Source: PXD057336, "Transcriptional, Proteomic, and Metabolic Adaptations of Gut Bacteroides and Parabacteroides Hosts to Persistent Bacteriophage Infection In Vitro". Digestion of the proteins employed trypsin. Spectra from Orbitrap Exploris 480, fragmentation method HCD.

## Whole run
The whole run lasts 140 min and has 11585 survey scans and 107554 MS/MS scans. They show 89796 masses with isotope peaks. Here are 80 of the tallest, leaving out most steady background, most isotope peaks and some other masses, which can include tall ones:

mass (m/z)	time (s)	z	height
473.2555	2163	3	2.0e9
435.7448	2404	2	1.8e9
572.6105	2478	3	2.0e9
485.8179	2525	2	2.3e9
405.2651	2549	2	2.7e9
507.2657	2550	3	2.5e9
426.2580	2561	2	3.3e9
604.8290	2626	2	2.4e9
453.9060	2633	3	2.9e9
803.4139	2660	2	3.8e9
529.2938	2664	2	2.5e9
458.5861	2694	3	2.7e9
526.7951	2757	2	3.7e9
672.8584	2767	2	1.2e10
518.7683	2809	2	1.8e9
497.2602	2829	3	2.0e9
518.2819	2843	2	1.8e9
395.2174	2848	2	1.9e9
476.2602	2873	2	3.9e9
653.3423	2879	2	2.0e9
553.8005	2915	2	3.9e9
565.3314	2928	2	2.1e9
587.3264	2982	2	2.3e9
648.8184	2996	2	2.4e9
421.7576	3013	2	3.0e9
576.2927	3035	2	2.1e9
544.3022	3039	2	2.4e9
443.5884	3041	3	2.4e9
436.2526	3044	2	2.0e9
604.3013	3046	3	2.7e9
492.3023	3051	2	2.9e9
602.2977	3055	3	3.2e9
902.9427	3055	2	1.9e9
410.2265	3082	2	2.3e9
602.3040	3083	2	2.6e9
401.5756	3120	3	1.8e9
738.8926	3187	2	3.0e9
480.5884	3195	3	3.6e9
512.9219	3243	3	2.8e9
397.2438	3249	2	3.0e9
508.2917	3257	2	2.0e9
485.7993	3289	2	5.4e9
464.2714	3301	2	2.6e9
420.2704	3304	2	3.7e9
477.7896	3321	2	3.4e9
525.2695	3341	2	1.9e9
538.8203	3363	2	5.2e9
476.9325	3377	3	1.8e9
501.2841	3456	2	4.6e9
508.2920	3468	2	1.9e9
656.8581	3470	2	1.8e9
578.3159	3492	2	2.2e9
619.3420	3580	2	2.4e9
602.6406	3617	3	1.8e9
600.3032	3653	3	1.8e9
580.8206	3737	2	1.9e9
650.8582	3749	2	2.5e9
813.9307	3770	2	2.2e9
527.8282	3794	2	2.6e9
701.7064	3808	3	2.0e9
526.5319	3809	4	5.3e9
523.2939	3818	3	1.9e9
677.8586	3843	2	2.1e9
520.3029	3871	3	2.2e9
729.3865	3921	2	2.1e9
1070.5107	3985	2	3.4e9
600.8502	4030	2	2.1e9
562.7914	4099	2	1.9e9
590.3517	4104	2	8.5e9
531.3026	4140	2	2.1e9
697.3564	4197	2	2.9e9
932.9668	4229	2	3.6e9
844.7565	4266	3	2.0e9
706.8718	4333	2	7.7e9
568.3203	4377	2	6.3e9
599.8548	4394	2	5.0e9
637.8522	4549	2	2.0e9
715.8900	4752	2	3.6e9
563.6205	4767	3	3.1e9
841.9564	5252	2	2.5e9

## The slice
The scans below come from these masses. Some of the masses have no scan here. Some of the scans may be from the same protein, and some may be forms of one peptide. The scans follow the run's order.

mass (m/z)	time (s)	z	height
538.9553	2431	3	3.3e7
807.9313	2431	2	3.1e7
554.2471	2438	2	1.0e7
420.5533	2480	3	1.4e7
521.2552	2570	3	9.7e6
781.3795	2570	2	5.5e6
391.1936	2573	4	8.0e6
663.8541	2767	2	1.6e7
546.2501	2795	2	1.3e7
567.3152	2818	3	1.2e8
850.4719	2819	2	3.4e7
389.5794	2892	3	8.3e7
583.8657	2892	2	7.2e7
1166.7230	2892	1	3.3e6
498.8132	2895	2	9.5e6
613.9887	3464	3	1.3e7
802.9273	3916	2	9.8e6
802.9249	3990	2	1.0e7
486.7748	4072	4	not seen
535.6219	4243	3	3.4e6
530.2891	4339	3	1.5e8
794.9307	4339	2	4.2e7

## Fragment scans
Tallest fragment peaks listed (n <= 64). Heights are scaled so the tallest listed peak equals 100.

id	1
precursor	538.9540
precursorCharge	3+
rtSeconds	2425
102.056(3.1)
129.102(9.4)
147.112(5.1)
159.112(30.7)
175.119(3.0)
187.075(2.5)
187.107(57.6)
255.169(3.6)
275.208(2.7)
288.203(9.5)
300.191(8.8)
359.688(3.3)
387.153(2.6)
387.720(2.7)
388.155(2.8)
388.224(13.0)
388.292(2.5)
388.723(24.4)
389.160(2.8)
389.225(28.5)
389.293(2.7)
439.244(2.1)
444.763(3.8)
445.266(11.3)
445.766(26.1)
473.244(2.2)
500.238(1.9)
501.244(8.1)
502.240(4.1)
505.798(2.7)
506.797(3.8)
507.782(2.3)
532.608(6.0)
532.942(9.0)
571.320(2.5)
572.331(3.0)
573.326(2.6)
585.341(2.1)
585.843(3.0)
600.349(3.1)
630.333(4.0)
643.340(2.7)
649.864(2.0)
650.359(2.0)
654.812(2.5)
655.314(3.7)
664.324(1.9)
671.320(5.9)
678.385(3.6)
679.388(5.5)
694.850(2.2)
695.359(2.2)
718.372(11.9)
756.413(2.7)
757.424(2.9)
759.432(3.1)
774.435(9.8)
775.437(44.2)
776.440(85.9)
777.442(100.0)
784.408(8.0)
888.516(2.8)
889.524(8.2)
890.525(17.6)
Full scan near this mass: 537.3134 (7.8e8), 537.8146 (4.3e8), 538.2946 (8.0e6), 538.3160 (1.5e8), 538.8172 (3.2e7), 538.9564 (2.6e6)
Match: GGRAASGNIIPSSTGAAK, probability 0.60
Ion assignments: 129.102 = y1-H2O; 147.112 = y1; 359.688 = y8^2; 671.320 = b8; 718.372 = y8; 756.413 = a9; 784.408 = b9

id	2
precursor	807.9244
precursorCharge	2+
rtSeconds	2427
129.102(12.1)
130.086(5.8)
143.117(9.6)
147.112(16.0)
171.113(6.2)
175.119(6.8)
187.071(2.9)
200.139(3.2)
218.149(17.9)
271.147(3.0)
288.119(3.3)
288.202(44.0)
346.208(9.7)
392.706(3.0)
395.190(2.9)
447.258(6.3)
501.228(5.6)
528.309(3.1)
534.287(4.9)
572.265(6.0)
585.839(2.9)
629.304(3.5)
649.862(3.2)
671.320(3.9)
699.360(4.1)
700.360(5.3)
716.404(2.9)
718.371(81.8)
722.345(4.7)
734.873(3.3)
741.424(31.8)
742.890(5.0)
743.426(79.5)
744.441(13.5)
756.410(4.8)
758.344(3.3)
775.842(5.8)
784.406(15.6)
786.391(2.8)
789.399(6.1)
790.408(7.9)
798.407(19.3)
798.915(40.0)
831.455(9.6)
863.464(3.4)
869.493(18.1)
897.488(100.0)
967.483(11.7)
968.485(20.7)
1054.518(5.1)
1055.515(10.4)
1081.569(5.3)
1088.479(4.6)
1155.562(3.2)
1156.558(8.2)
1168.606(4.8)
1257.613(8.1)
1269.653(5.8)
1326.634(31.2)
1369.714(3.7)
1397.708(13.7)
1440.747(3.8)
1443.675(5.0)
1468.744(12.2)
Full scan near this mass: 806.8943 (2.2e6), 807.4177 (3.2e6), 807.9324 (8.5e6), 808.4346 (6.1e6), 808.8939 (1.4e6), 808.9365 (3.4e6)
Match: GGRAASGNIIPSSTGAAK, probability 0.90
Ion assignments: 129.102 = y1-H2O; 130.086 = y1-NH3; 147.112 = y1; 200.139 = y2-H2O; 218.149 = y2; 271.147 = b3; 346.208 = y4; 392.706 = b9^2; 447.258 = y5; 501.228 = internal-PSSTGA; 534.287 = y6; 671.320 = b8; 699.360 = b16^2; 700.360 = y8-H2O; 718.371 = y8; 734.873 = b17^2; 756.410 = a9; 784.406 = b9; 831.455 = y9; 869.493 = a10; 897.488 = b10; 1081.569 = b12; 1168.606 = b13; 1269.653 = b14; 1369.714 = a16; 1397.708 = b16; 1440.747 = a17; 1468.744 = b17

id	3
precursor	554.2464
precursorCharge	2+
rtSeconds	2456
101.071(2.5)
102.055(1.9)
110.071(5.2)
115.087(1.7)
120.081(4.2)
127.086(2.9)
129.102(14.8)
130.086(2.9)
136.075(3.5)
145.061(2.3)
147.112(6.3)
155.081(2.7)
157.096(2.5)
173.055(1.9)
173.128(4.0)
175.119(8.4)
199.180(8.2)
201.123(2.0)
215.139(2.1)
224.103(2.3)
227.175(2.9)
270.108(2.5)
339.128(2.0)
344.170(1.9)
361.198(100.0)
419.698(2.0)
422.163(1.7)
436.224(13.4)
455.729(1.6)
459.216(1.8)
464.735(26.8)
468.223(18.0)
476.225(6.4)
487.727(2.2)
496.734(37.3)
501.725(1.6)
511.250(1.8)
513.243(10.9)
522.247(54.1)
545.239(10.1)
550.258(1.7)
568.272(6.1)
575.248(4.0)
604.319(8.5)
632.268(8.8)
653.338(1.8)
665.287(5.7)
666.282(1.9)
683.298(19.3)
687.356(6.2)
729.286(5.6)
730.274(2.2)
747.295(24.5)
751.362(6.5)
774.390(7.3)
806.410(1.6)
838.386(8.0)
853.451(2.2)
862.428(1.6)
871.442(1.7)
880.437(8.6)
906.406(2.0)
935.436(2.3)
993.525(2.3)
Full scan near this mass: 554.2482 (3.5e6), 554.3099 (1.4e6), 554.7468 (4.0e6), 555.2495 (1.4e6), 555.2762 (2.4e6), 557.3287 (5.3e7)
Match: DGPSM(ox)KDWR, probability 0.99
Ion assignments: 127.086 = internal-GP-CO; 145.061 = a2; 155.081 = internal-GP; 173.055 = b2; 175.119 = y1; 270.108 = b3; 339.128 = b4-H2O; 344.170 = y2-NH3; 361.198 = y2; 419.698 = y6^2; 436.224 = y7-CH4SO^2; 459.216 = y7-H2O^2; 464.735 = y8-CH4SO^2; 468.223 = y7^2; 476.225 = y3; 487.727 = y8-H2O^2; 496.734 = y8^2; 522.247 = parent-CH4SO^2; 545.239 = parent-H2O^2; 568.272 = b6-CH4SO; 575.248 = internal-PSM(ox)KD; 604.319 = y4; 632.268 = b6; 683.298 = b7-CH4SO; 687.356 = y5-CH4SO; 729.286 = b7-H2O; 730.274 = b7-NH3; 747.295 = b7; 774.390 = y6-CH4SO; 838.386 = y6; 871.442 = y7-CH4SO; 935.436 = y7

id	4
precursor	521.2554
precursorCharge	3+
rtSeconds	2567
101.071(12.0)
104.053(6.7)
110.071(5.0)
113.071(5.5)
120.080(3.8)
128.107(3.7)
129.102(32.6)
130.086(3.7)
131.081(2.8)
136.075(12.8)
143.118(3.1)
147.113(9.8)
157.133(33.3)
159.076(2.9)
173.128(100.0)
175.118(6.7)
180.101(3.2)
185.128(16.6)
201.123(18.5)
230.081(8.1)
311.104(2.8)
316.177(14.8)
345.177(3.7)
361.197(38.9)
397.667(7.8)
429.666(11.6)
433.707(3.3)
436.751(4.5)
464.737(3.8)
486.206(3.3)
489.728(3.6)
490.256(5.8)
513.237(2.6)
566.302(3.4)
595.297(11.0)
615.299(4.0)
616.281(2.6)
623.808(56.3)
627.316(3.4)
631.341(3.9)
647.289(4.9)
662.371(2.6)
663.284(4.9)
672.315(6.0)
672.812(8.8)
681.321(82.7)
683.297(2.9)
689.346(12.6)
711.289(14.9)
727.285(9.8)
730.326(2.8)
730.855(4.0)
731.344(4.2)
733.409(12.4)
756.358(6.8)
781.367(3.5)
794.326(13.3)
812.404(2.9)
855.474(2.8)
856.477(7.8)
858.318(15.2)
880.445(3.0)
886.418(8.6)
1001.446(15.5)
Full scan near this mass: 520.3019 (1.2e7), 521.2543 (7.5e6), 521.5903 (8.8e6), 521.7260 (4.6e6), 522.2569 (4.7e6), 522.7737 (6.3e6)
Match: TVDGPSMKDWRGGR, probability 0.90
Ion assignments: 104.053 = imm M; 173.128 = a2; 175.118 = y1; 201.123 = b2; 316.177 = y5^2; 595.297 = y10^2; 615.299 = y11-NH3^2; 623.808 = y11^2; 631.341 = y5; 672.315 = y12-H2O^2; 672.812 = y12-NH3^2; 681.321 = y12^2; 730.855 = y13^2

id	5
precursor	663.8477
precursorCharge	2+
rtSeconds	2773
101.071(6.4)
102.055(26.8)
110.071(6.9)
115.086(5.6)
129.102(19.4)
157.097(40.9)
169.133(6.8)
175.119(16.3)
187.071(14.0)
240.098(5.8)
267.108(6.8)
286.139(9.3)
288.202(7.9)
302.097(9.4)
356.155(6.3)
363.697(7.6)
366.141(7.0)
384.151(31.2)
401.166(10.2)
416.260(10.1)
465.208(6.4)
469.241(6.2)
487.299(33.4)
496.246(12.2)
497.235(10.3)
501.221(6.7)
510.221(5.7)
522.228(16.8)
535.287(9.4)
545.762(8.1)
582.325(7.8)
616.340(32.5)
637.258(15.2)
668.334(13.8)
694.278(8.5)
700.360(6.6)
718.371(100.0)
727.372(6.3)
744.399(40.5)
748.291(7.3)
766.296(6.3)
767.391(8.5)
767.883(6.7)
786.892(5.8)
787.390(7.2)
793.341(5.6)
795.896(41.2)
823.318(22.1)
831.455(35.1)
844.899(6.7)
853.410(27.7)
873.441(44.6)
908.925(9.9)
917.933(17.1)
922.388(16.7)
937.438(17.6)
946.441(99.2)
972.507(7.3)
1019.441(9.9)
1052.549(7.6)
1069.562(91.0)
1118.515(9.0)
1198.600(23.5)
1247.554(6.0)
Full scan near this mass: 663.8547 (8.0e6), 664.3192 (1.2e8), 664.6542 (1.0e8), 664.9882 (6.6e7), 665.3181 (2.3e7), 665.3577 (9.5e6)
Match: AAS(-h2o)GNIIPSSTGAAK, probability 0.35
Ion assignments: 115.086 = a2; 129.102 = y1-H2O; 366.141 = b5-NH3; 496.246 = b6; 700.360 = y8-H2O; 718.371 = y8; 831.455 = y9

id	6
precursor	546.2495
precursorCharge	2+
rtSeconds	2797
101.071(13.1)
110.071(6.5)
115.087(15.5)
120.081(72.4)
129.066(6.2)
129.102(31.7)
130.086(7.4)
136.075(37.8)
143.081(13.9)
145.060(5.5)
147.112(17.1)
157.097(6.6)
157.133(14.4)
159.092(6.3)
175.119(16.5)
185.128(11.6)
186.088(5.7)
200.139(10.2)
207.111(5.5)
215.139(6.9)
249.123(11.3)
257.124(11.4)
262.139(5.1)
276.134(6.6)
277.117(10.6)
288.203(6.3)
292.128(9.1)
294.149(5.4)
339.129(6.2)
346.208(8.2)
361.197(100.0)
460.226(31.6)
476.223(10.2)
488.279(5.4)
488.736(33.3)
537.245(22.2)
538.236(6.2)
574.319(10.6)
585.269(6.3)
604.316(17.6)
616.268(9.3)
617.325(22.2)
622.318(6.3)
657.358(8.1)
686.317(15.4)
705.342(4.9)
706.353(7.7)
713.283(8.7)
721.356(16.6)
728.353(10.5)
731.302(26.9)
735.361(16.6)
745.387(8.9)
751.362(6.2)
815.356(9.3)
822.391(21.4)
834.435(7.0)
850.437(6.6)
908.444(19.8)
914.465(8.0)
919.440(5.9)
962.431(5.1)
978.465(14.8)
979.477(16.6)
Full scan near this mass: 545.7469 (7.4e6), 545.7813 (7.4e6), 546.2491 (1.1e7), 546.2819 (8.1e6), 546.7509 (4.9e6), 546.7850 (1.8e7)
Compared with scan 3, this peptide measures about 15.99 Da lighter. Recurring here: that scan's y1, y2, y3 and y4. Shifted by that mass, divided by the ion's charge: scan 3's b7 to 731.302, y6 to 822.391, y7 to 919.440, y7^2 to 460.226, y8^2 to 488.736.
Match: DGPSMKDWR, probability 0.99
Ion assignments: 145.060 = a2; 159.092 = imm W; 175.119 = y1; 294.149 = y4-NH3^2; 339.129 = b4-H2O; 361.197 = y2; 460.226 = y7^2; 476.223 = y3; 488.736 = y8^2; 537.245 = parent-H2O^2; 604.316 = y4; 731.302 = b7; 735.361 = y5; 822.391 = y6; 919.440 = y7

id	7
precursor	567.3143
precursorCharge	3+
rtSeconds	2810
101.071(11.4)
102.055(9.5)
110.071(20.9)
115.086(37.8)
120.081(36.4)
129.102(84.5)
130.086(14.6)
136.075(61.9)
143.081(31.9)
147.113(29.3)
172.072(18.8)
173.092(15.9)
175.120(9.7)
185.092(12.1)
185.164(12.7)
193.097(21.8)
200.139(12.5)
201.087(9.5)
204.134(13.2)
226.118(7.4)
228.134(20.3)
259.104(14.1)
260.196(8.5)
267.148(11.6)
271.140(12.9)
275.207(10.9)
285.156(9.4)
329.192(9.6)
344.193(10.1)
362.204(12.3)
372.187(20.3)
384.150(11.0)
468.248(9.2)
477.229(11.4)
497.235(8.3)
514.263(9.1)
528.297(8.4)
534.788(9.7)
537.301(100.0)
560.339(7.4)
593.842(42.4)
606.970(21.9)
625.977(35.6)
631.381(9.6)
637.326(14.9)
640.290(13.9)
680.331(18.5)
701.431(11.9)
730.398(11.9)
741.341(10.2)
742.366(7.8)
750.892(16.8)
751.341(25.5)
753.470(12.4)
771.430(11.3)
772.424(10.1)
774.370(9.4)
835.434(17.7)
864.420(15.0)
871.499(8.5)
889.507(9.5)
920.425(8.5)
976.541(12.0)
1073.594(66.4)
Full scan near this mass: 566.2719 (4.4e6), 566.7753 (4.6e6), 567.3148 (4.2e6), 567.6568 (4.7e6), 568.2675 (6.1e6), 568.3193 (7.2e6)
Match: AASGNIIPSSTGAAKAVGK, probability 0.90
Ion assignments: 115.086 = a2; 129.102 = y1-H2O; 130.086 = y1-NH3; 143.081 = b2; 147.113 = y1; 204.134 = y2; 228.134 = internal-AVG; 259.104 = internal-SGN; 285.156 = internal-GNI; 372.187 = internal-SGNI; 384.150 = b5-NH3; 497.235 = b6-NH3; 514.263 = b6; 528.297 = y12-H2O^2; 537.301 = y12^2; 593.842 = y13^2; 701.431 = y8; 871.499 = y10-H2O; 889.507 = y10; 976.541 = y11; 1073.594 = y12

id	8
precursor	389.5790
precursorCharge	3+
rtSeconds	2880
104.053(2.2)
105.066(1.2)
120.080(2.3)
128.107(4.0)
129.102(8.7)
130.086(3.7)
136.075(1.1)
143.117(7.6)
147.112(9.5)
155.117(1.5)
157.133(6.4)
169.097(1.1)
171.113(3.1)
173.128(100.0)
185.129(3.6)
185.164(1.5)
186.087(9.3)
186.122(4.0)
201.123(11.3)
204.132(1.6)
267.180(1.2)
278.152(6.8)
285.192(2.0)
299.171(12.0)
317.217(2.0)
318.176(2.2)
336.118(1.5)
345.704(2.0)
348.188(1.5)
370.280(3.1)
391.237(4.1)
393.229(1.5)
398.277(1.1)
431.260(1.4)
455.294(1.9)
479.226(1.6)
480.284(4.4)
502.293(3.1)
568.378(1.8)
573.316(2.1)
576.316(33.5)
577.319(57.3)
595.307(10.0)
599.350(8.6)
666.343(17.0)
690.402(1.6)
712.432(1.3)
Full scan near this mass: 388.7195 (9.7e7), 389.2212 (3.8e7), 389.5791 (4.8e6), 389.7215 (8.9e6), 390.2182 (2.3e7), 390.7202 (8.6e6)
Match: AVGKVIPALNGK, probability 0.90
Ion assignments: 129.102 = y1-H2O; 130.086 = y1-NH3; 143.117 = a2; 147.112 = y1; 171.113 = b2; 186.122 = y2-H2O; 204.132 = y2; 318.176 = y3; 431.260 = y4; 455.294 = b5; 502.293 = y5; 568.378 = b6; 599.350 = y6; 712.432 = y7

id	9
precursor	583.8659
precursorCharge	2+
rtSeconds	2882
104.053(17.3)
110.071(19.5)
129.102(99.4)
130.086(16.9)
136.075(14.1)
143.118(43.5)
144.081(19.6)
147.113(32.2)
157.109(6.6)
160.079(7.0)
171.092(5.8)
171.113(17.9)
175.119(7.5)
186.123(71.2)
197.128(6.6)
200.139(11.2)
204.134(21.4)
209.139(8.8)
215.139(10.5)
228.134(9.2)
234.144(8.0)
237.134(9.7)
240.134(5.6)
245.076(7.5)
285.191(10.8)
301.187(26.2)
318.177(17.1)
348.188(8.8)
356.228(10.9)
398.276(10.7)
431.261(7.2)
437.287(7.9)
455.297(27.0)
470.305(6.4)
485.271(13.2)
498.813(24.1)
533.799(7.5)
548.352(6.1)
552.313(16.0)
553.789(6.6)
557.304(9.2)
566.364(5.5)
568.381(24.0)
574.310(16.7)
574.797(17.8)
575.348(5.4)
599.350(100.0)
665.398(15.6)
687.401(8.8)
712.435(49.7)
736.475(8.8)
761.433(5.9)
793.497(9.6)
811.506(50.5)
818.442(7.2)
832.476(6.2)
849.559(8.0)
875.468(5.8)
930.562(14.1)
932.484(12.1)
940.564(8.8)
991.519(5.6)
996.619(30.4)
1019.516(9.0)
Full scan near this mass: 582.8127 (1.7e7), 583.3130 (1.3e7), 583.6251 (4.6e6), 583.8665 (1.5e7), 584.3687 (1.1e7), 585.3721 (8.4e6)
Same neutral mass as scan 8, in a different charge state and at about the same time. Recurring here: scan 8's b5, b6, y1, y2, y3, y4, y6 and y7.
Match: AVGKVIPALNGK, probability 0.99
Ion assignments: 129.102 = y1-H2O; 130.086 = y1-NH3; 143.118 = a2; 147.113 = y1; 171.113 = b2; 186.123 = y2-H2O; 200.139 = a3; 204.134 = y2; 228.134 = b3; 285.191 = internal-VGK; 318.177 = y3; 356.228 = b4; 398.276 = internal-GKVI; 431.261 = y4; 437.287 = b5-H2O; 455.297 = b5; 470.305 = y9^2; 485.271 = y5-NH3; 498.813 = y10^2; 548.352 = y11^2; 568.381 = b6; 575.348 = parent-NH3^2; 599.350 = y6; 712.435 = y7; 736.475 = b8; 811.506 = y8; 849.559 = b9; 996.619 = y10

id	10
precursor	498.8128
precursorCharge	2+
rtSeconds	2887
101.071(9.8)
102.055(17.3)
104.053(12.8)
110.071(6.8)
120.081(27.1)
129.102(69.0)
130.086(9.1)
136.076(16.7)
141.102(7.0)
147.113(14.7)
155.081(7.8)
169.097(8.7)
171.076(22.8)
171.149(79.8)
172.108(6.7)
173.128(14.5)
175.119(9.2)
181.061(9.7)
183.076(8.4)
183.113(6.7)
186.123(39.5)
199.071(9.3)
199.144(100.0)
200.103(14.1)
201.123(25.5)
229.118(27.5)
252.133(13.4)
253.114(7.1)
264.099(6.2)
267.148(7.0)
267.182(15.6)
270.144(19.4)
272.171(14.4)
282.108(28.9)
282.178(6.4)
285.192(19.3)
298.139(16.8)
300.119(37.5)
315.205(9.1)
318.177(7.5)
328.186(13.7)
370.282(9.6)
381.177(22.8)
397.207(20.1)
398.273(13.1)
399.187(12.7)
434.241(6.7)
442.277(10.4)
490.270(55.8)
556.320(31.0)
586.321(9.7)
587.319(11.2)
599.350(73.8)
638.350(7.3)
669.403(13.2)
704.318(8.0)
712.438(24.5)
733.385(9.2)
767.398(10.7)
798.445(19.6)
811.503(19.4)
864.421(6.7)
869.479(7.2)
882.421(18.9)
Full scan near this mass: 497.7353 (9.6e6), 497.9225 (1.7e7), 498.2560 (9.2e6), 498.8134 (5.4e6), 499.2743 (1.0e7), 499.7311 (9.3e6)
Relative to scan 8, this peptide measures about 170.10 Da lighter. Shared peaks include that scan's y1, y3, y6 and y7. Shifted by that mass: scan 8's b5 to 285.192 (b3 here), b6 to 398.273 (b4 here).
Match: GKVIPALNGK, probability 0.99
Ion assignments: 129.102 = y1-H2O; 130.086 = y1-NH3; 147.113 = y1; 169.097 = b2-NH3; 186.123 = b2; 267.182 = b3-H2O; 285.192 = b3; 318.177 = y3; 370.282 = a4; 398.273 = b4; 599.350 = y6; 712.438 = y7; 811.503 = y8

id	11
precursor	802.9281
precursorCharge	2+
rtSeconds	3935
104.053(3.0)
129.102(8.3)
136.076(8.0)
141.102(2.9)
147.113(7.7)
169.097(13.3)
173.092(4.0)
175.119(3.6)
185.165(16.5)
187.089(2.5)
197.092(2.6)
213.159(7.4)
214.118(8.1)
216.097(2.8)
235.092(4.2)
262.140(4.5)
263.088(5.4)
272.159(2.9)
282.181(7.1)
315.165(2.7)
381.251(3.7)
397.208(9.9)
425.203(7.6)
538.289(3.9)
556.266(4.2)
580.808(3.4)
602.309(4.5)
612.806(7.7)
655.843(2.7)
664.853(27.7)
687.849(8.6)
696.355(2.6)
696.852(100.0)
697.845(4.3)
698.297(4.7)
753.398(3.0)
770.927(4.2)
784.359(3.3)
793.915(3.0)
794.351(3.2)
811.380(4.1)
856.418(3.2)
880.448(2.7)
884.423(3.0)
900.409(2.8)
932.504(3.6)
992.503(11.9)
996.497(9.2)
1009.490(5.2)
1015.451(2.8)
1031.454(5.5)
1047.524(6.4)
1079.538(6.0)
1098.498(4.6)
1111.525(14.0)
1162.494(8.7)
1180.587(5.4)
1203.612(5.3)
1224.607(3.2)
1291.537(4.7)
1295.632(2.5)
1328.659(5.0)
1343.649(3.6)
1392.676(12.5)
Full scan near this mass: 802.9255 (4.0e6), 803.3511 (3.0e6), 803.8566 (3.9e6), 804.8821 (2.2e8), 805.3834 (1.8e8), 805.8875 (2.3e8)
Match: VIPALN(deam)GKLTGMSM(ox)R, probability 0.50; else VIPALN(deam)GKLTGM(ox)SMR, probability 0.50
The doubt is over which residue is modified.
Ion assignments (first sequence): 104.053 = imm M; 141.102 = internal-PA-CO; 169.097 = internal-PA; 175.119 = y1; 185.165 = a2; 213.159 = b2; 272.159 = internal-LTG; 282.181 = internal-IPA; 381.251 = b4; 397.208 = internal-PALN(deam); 556.266 = y10^2; 580.808 = y11-CH4SO^2; 612.806 = y11^2; 664.853 = y13-CH4SO^2; 687.849 = y13-H2O^2; 696.852 = y13^2; 698.297 = y6; 753.398 = y14^2; 770.927 = parent-CH4SO^2; 794.351 = y7-NH3; 811.380 = y7; 932.504 = y9-CH4SO; 996.497 = y9; 1047.524 = y10-CH4SO; 1111.525 = y10; 1224.607 = y11

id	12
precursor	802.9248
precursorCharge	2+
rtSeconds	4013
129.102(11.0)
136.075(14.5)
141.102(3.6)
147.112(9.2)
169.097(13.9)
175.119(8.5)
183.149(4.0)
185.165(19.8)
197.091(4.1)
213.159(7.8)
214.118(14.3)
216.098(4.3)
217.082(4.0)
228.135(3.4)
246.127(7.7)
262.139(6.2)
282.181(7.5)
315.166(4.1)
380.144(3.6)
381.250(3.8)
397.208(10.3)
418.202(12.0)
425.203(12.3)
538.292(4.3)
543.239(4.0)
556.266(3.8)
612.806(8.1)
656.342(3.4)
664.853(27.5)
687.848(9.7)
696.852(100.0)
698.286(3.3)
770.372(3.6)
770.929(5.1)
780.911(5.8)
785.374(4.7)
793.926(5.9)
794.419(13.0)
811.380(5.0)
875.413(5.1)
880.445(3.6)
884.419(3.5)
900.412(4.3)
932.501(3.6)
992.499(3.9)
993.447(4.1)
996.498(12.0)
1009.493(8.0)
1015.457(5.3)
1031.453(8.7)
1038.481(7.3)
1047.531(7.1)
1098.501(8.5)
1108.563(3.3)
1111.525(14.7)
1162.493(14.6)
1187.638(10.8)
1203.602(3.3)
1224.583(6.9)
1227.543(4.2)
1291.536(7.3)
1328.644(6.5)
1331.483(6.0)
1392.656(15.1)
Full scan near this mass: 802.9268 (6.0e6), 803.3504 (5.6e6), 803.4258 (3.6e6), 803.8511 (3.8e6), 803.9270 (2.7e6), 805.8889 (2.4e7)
Match: VIPALN(deam)GKLTGM(ox)SMR, probability 0.55; else VIPALN(deam)GKLTGMSM(ox)R, probability 0.45
The doubt is over which residue is modified.
Ion assignments (first sequence): 175.119 = y1; 185.165 = a2; 213.159 = b2; 282.181 = internal-IPA; 381.250 = b4; 397.208 = internal-PALN(deam); 556.266 = y10^2; 612.806 = y11^2; 664.853 = y13-CH4SO^2; 687.848 = y13-H2O^2; 696.852 = y13^2; 770.929 = parent-CH4SO^2; 793.926 = parent-H2O^2; 794.419 = parent-NH3^2; 811.380 = y7; 932.501 = y9-CH4SO; 996.498 = y9; 1047.531 = y10-CH4SO; 1111.525 = y10

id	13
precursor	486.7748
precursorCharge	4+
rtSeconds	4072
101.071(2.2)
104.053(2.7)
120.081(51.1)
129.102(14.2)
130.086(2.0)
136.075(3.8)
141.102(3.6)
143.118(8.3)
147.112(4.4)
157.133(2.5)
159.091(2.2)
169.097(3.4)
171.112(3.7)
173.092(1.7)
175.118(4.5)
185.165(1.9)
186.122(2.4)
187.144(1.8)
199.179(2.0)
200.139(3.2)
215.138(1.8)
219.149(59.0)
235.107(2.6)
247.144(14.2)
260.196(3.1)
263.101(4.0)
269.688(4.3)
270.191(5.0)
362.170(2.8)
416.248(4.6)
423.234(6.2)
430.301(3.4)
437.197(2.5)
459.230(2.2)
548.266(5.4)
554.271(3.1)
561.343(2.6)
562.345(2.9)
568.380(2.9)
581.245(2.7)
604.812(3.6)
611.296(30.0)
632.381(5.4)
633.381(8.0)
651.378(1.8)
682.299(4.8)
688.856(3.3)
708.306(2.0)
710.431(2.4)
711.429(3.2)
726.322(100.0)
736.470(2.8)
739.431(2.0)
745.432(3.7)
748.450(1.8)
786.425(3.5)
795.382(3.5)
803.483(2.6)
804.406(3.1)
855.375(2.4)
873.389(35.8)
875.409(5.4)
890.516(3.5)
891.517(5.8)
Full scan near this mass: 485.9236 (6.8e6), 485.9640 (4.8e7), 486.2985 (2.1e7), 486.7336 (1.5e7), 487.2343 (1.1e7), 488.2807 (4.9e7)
Relative to scan 9, this peptide measures about 777.35 Da heavier. The peaks in common include that scan's b2, b6 and b8.
Match: AVGKVIPALN(deam)GKLTGMSMR, probability 0.85
Ion assignments: 104.053 = imm M; 143.118 = a2; 171.112 = b2; 175.118 = y1; 200.139 = a3; 219.149 = b5-H2O^2; 548.266 = y10^2; 568.380 = b6; 604.812 = y11^2; 682.299 = y6; 688.856 = y13^2; 736.470 = b8; 795.382 = y7

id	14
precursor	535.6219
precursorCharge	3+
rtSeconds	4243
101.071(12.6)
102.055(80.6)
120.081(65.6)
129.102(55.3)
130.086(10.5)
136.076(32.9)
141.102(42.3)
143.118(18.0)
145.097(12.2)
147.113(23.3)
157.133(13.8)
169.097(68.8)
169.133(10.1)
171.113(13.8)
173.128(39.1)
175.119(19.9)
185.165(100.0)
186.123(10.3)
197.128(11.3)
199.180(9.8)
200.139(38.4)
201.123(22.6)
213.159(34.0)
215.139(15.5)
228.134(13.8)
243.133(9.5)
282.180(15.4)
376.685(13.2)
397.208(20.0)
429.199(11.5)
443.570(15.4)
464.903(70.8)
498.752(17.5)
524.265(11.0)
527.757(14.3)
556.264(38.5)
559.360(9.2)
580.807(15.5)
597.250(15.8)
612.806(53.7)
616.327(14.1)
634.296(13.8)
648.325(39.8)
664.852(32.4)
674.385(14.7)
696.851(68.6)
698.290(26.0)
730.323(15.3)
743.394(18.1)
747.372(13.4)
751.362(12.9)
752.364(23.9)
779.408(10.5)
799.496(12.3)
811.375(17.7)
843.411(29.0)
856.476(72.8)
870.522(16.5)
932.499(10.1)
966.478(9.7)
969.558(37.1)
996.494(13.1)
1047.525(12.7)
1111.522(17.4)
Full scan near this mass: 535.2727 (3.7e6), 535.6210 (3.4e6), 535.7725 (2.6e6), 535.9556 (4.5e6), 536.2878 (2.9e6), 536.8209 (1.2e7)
Match: VIPALN(deam)GKLTGMSM(ox)R, probability 0.50; else VIPALN(deam)GKLTGM(ox)SMR, probability 0.50
The doubt is over which residue is modified.
Ion assignments (first sequence): 175.119 = y1; 185.165 = a2; 213.159 = b2; 282.180 = internal-IPA; 397.208 = internal-PALN(deam); 464.903 = y13^3; 498.752 = y9^2; 524.265 = y10-CH4SO^2; 556.264 = y10^2; 580.807 = y11-CH4SO^2; 597.250 = y5; 612.806 = y11^2; 616.327 = y12-CH4SO^2; 634.296 = y6-CH4SO; 648.325 = y12^2; 664.852 = y13-CH4SO^2; 696.851 = y13^2; 698.290 = y6; 811.375 = y7; 932.499 = y9-CH4SO; 996.494 = y9; 1047.525 = y10-CH4SO; 1111.522 = y10

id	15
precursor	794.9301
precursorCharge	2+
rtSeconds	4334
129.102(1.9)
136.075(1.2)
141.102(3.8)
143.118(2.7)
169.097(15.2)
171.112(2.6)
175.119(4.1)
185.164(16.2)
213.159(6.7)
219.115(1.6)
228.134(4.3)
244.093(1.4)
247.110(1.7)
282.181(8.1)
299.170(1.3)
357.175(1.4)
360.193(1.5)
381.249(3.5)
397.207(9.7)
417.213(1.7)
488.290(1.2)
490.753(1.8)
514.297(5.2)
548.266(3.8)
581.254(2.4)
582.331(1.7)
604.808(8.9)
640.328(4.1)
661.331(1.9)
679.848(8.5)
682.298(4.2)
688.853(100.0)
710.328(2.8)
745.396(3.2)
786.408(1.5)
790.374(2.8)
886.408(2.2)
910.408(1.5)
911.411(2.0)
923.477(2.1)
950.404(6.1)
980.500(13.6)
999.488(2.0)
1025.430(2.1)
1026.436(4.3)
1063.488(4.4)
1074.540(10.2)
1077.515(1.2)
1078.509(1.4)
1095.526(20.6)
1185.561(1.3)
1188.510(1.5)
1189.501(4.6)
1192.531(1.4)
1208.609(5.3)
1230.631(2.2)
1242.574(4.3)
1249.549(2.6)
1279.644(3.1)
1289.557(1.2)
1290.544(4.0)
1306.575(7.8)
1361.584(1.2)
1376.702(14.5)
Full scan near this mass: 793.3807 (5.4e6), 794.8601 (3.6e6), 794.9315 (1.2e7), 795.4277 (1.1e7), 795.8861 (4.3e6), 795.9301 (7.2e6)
Against scan 13, the neutral mass is about 355.22 Da lighter. Shared peaks include scan 13's y1, y6, y10^2, y11^2 and y13^2. Shifted by that mass: that scan's b6 to 213.159 (b2 here), b8 to 381.249 (b4 here).
Match: VIPALN(deam)GKLTGMSMR, probability 0.99
Ion assignments: 141.102 = internal-PA-CO; 169.097 = internal-PA; 175.119 = y1; 185.164 = a2; 213.159 = b2; 282.181 = internal-IPA; 357.175 = internal-ALN(deam)G; 381.249 = b4; 397.207 = internal-PALN(deam); 490.753 = y9^2; 548.266 = y10^2; 581.254 = y5; 604.808 = y11^2; 640.328 = y12^2; 679.848 = y13-H2O^2; 682.298 = y6; 688.853 = y13^2; 745.396 = y14^2; 923.477 = y8; 980.500 = y9; 1077.515 = y10-H2O; 1078.509 = y10-NH3; 1095.526 = y10; 1208.609 = y11; 1279.644 = y12; 1376.702 = y13

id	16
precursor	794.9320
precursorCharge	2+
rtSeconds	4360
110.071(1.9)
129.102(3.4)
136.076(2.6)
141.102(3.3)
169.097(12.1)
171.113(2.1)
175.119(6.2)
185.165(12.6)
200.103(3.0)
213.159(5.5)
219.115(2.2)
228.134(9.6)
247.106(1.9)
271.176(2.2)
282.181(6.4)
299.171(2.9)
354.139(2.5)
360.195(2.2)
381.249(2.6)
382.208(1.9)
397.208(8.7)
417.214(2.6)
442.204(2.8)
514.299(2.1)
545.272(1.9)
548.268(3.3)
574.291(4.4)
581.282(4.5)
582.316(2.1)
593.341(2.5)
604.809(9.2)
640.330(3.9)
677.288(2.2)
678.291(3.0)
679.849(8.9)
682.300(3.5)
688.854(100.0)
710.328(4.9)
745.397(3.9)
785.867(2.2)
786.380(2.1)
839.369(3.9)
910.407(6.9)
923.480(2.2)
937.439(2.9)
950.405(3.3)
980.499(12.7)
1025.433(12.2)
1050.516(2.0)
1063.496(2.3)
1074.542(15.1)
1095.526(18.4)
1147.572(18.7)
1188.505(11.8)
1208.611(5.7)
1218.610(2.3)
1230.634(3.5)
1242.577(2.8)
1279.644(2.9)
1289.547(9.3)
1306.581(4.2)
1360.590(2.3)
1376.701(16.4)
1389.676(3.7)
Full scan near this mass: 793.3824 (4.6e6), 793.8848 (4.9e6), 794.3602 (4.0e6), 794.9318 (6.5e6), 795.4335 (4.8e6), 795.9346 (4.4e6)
Same precursor as scan 15 and at about the same time. The peaks in common include scan 15's y10^2, y11, y11^2, y12, y12^2, y13, y13^2 and y14^2.
Match: VIPALN(deam)GKLTGMSMR, probability 0.99
Ion assignments: 141.102 = internal-PA-CO; 169.097 = internal-PA; 175.119 = y1; 185.165 = a2; 213.159 = b2; 282.181 = internal-IPA; 381.249 = b4; 397.208 = internal-PALN(deam); 548.268 = y10^2; 604.809 = y11^2; 640.330 = y12^2; 679.849 = y13-H2O^2; 682.300 = y6; 688.854 = y13^2; 745.397 = y14^2; 923.480 = y8; 980.499 = y9; 1095.526 = y10; 1208.611 = y11; 1279.644 = y12; 1376.701 = y13

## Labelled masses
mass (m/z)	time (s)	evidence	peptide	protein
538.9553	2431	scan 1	GGRAASGNIIPSSTGAAK (uncertain)	gap, if the peptide is right
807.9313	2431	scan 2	GGRAASGNIIPSSTGAAK	gap
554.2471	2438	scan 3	DGPSM(ox)KDWR	gap
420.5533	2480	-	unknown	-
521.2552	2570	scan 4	TVDGPSMKDWRGGR	gap
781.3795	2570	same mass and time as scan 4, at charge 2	TVDGPSMKDWRGGR	gap
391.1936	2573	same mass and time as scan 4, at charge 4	TVDGPSMKDWRGGR	gap
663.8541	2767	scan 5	AAS(-h2o)GNIIPSSTGAAK (only a guess)	gap, if the peptide is right
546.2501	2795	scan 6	DGPSMKDWR	gap
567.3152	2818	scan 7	AASGNIIPSSTGAAKAVGK	gap
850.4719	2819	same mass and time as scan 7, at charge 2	AASGNIIPSSTGAAKAVGK	gap
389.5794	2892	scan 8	AVGKVIPALNGK	gap
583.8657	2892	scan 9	AVGKVIPALNGK	gap
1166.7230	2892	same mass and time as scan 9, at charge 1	AVGKVIPALNGK	gap
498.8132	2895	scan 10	GKVIPALNGK	gap
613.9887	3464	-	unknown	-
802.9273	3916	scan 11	VIPALN(deam)GKLTGMSM(ox)R (site uncertain)	gap
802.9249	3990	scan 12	VIPALN(deam)GKLTGM(ox)SMR (site uncertain)	gap
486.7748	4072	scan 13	AVGKVIPALN(deam)GKLTGMSMR	gap
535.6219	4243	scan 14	VIPALN(deam)GKLTGMSM(ox)R (site uncertain)	gap
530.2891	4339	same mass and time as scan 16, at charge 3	VIPALN(deam)GKLTGMSMR	gap
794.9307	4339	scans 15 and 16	VIPALN(deam)GKLTGMSMR	gap

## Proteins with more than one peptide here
- Scans 2, 3, 4, 6, 7, 8, 9, 10, 11, 12, 13, 14, 15 and 16: 8 peptides of Glyceraldehyde-3-phosphate dehydrogenase (gap, A0A415N8F4, Bacteroides intestinalis). These scans cover residues 187-234 of its 336 residues. Scans 1 and 5 may belong here too.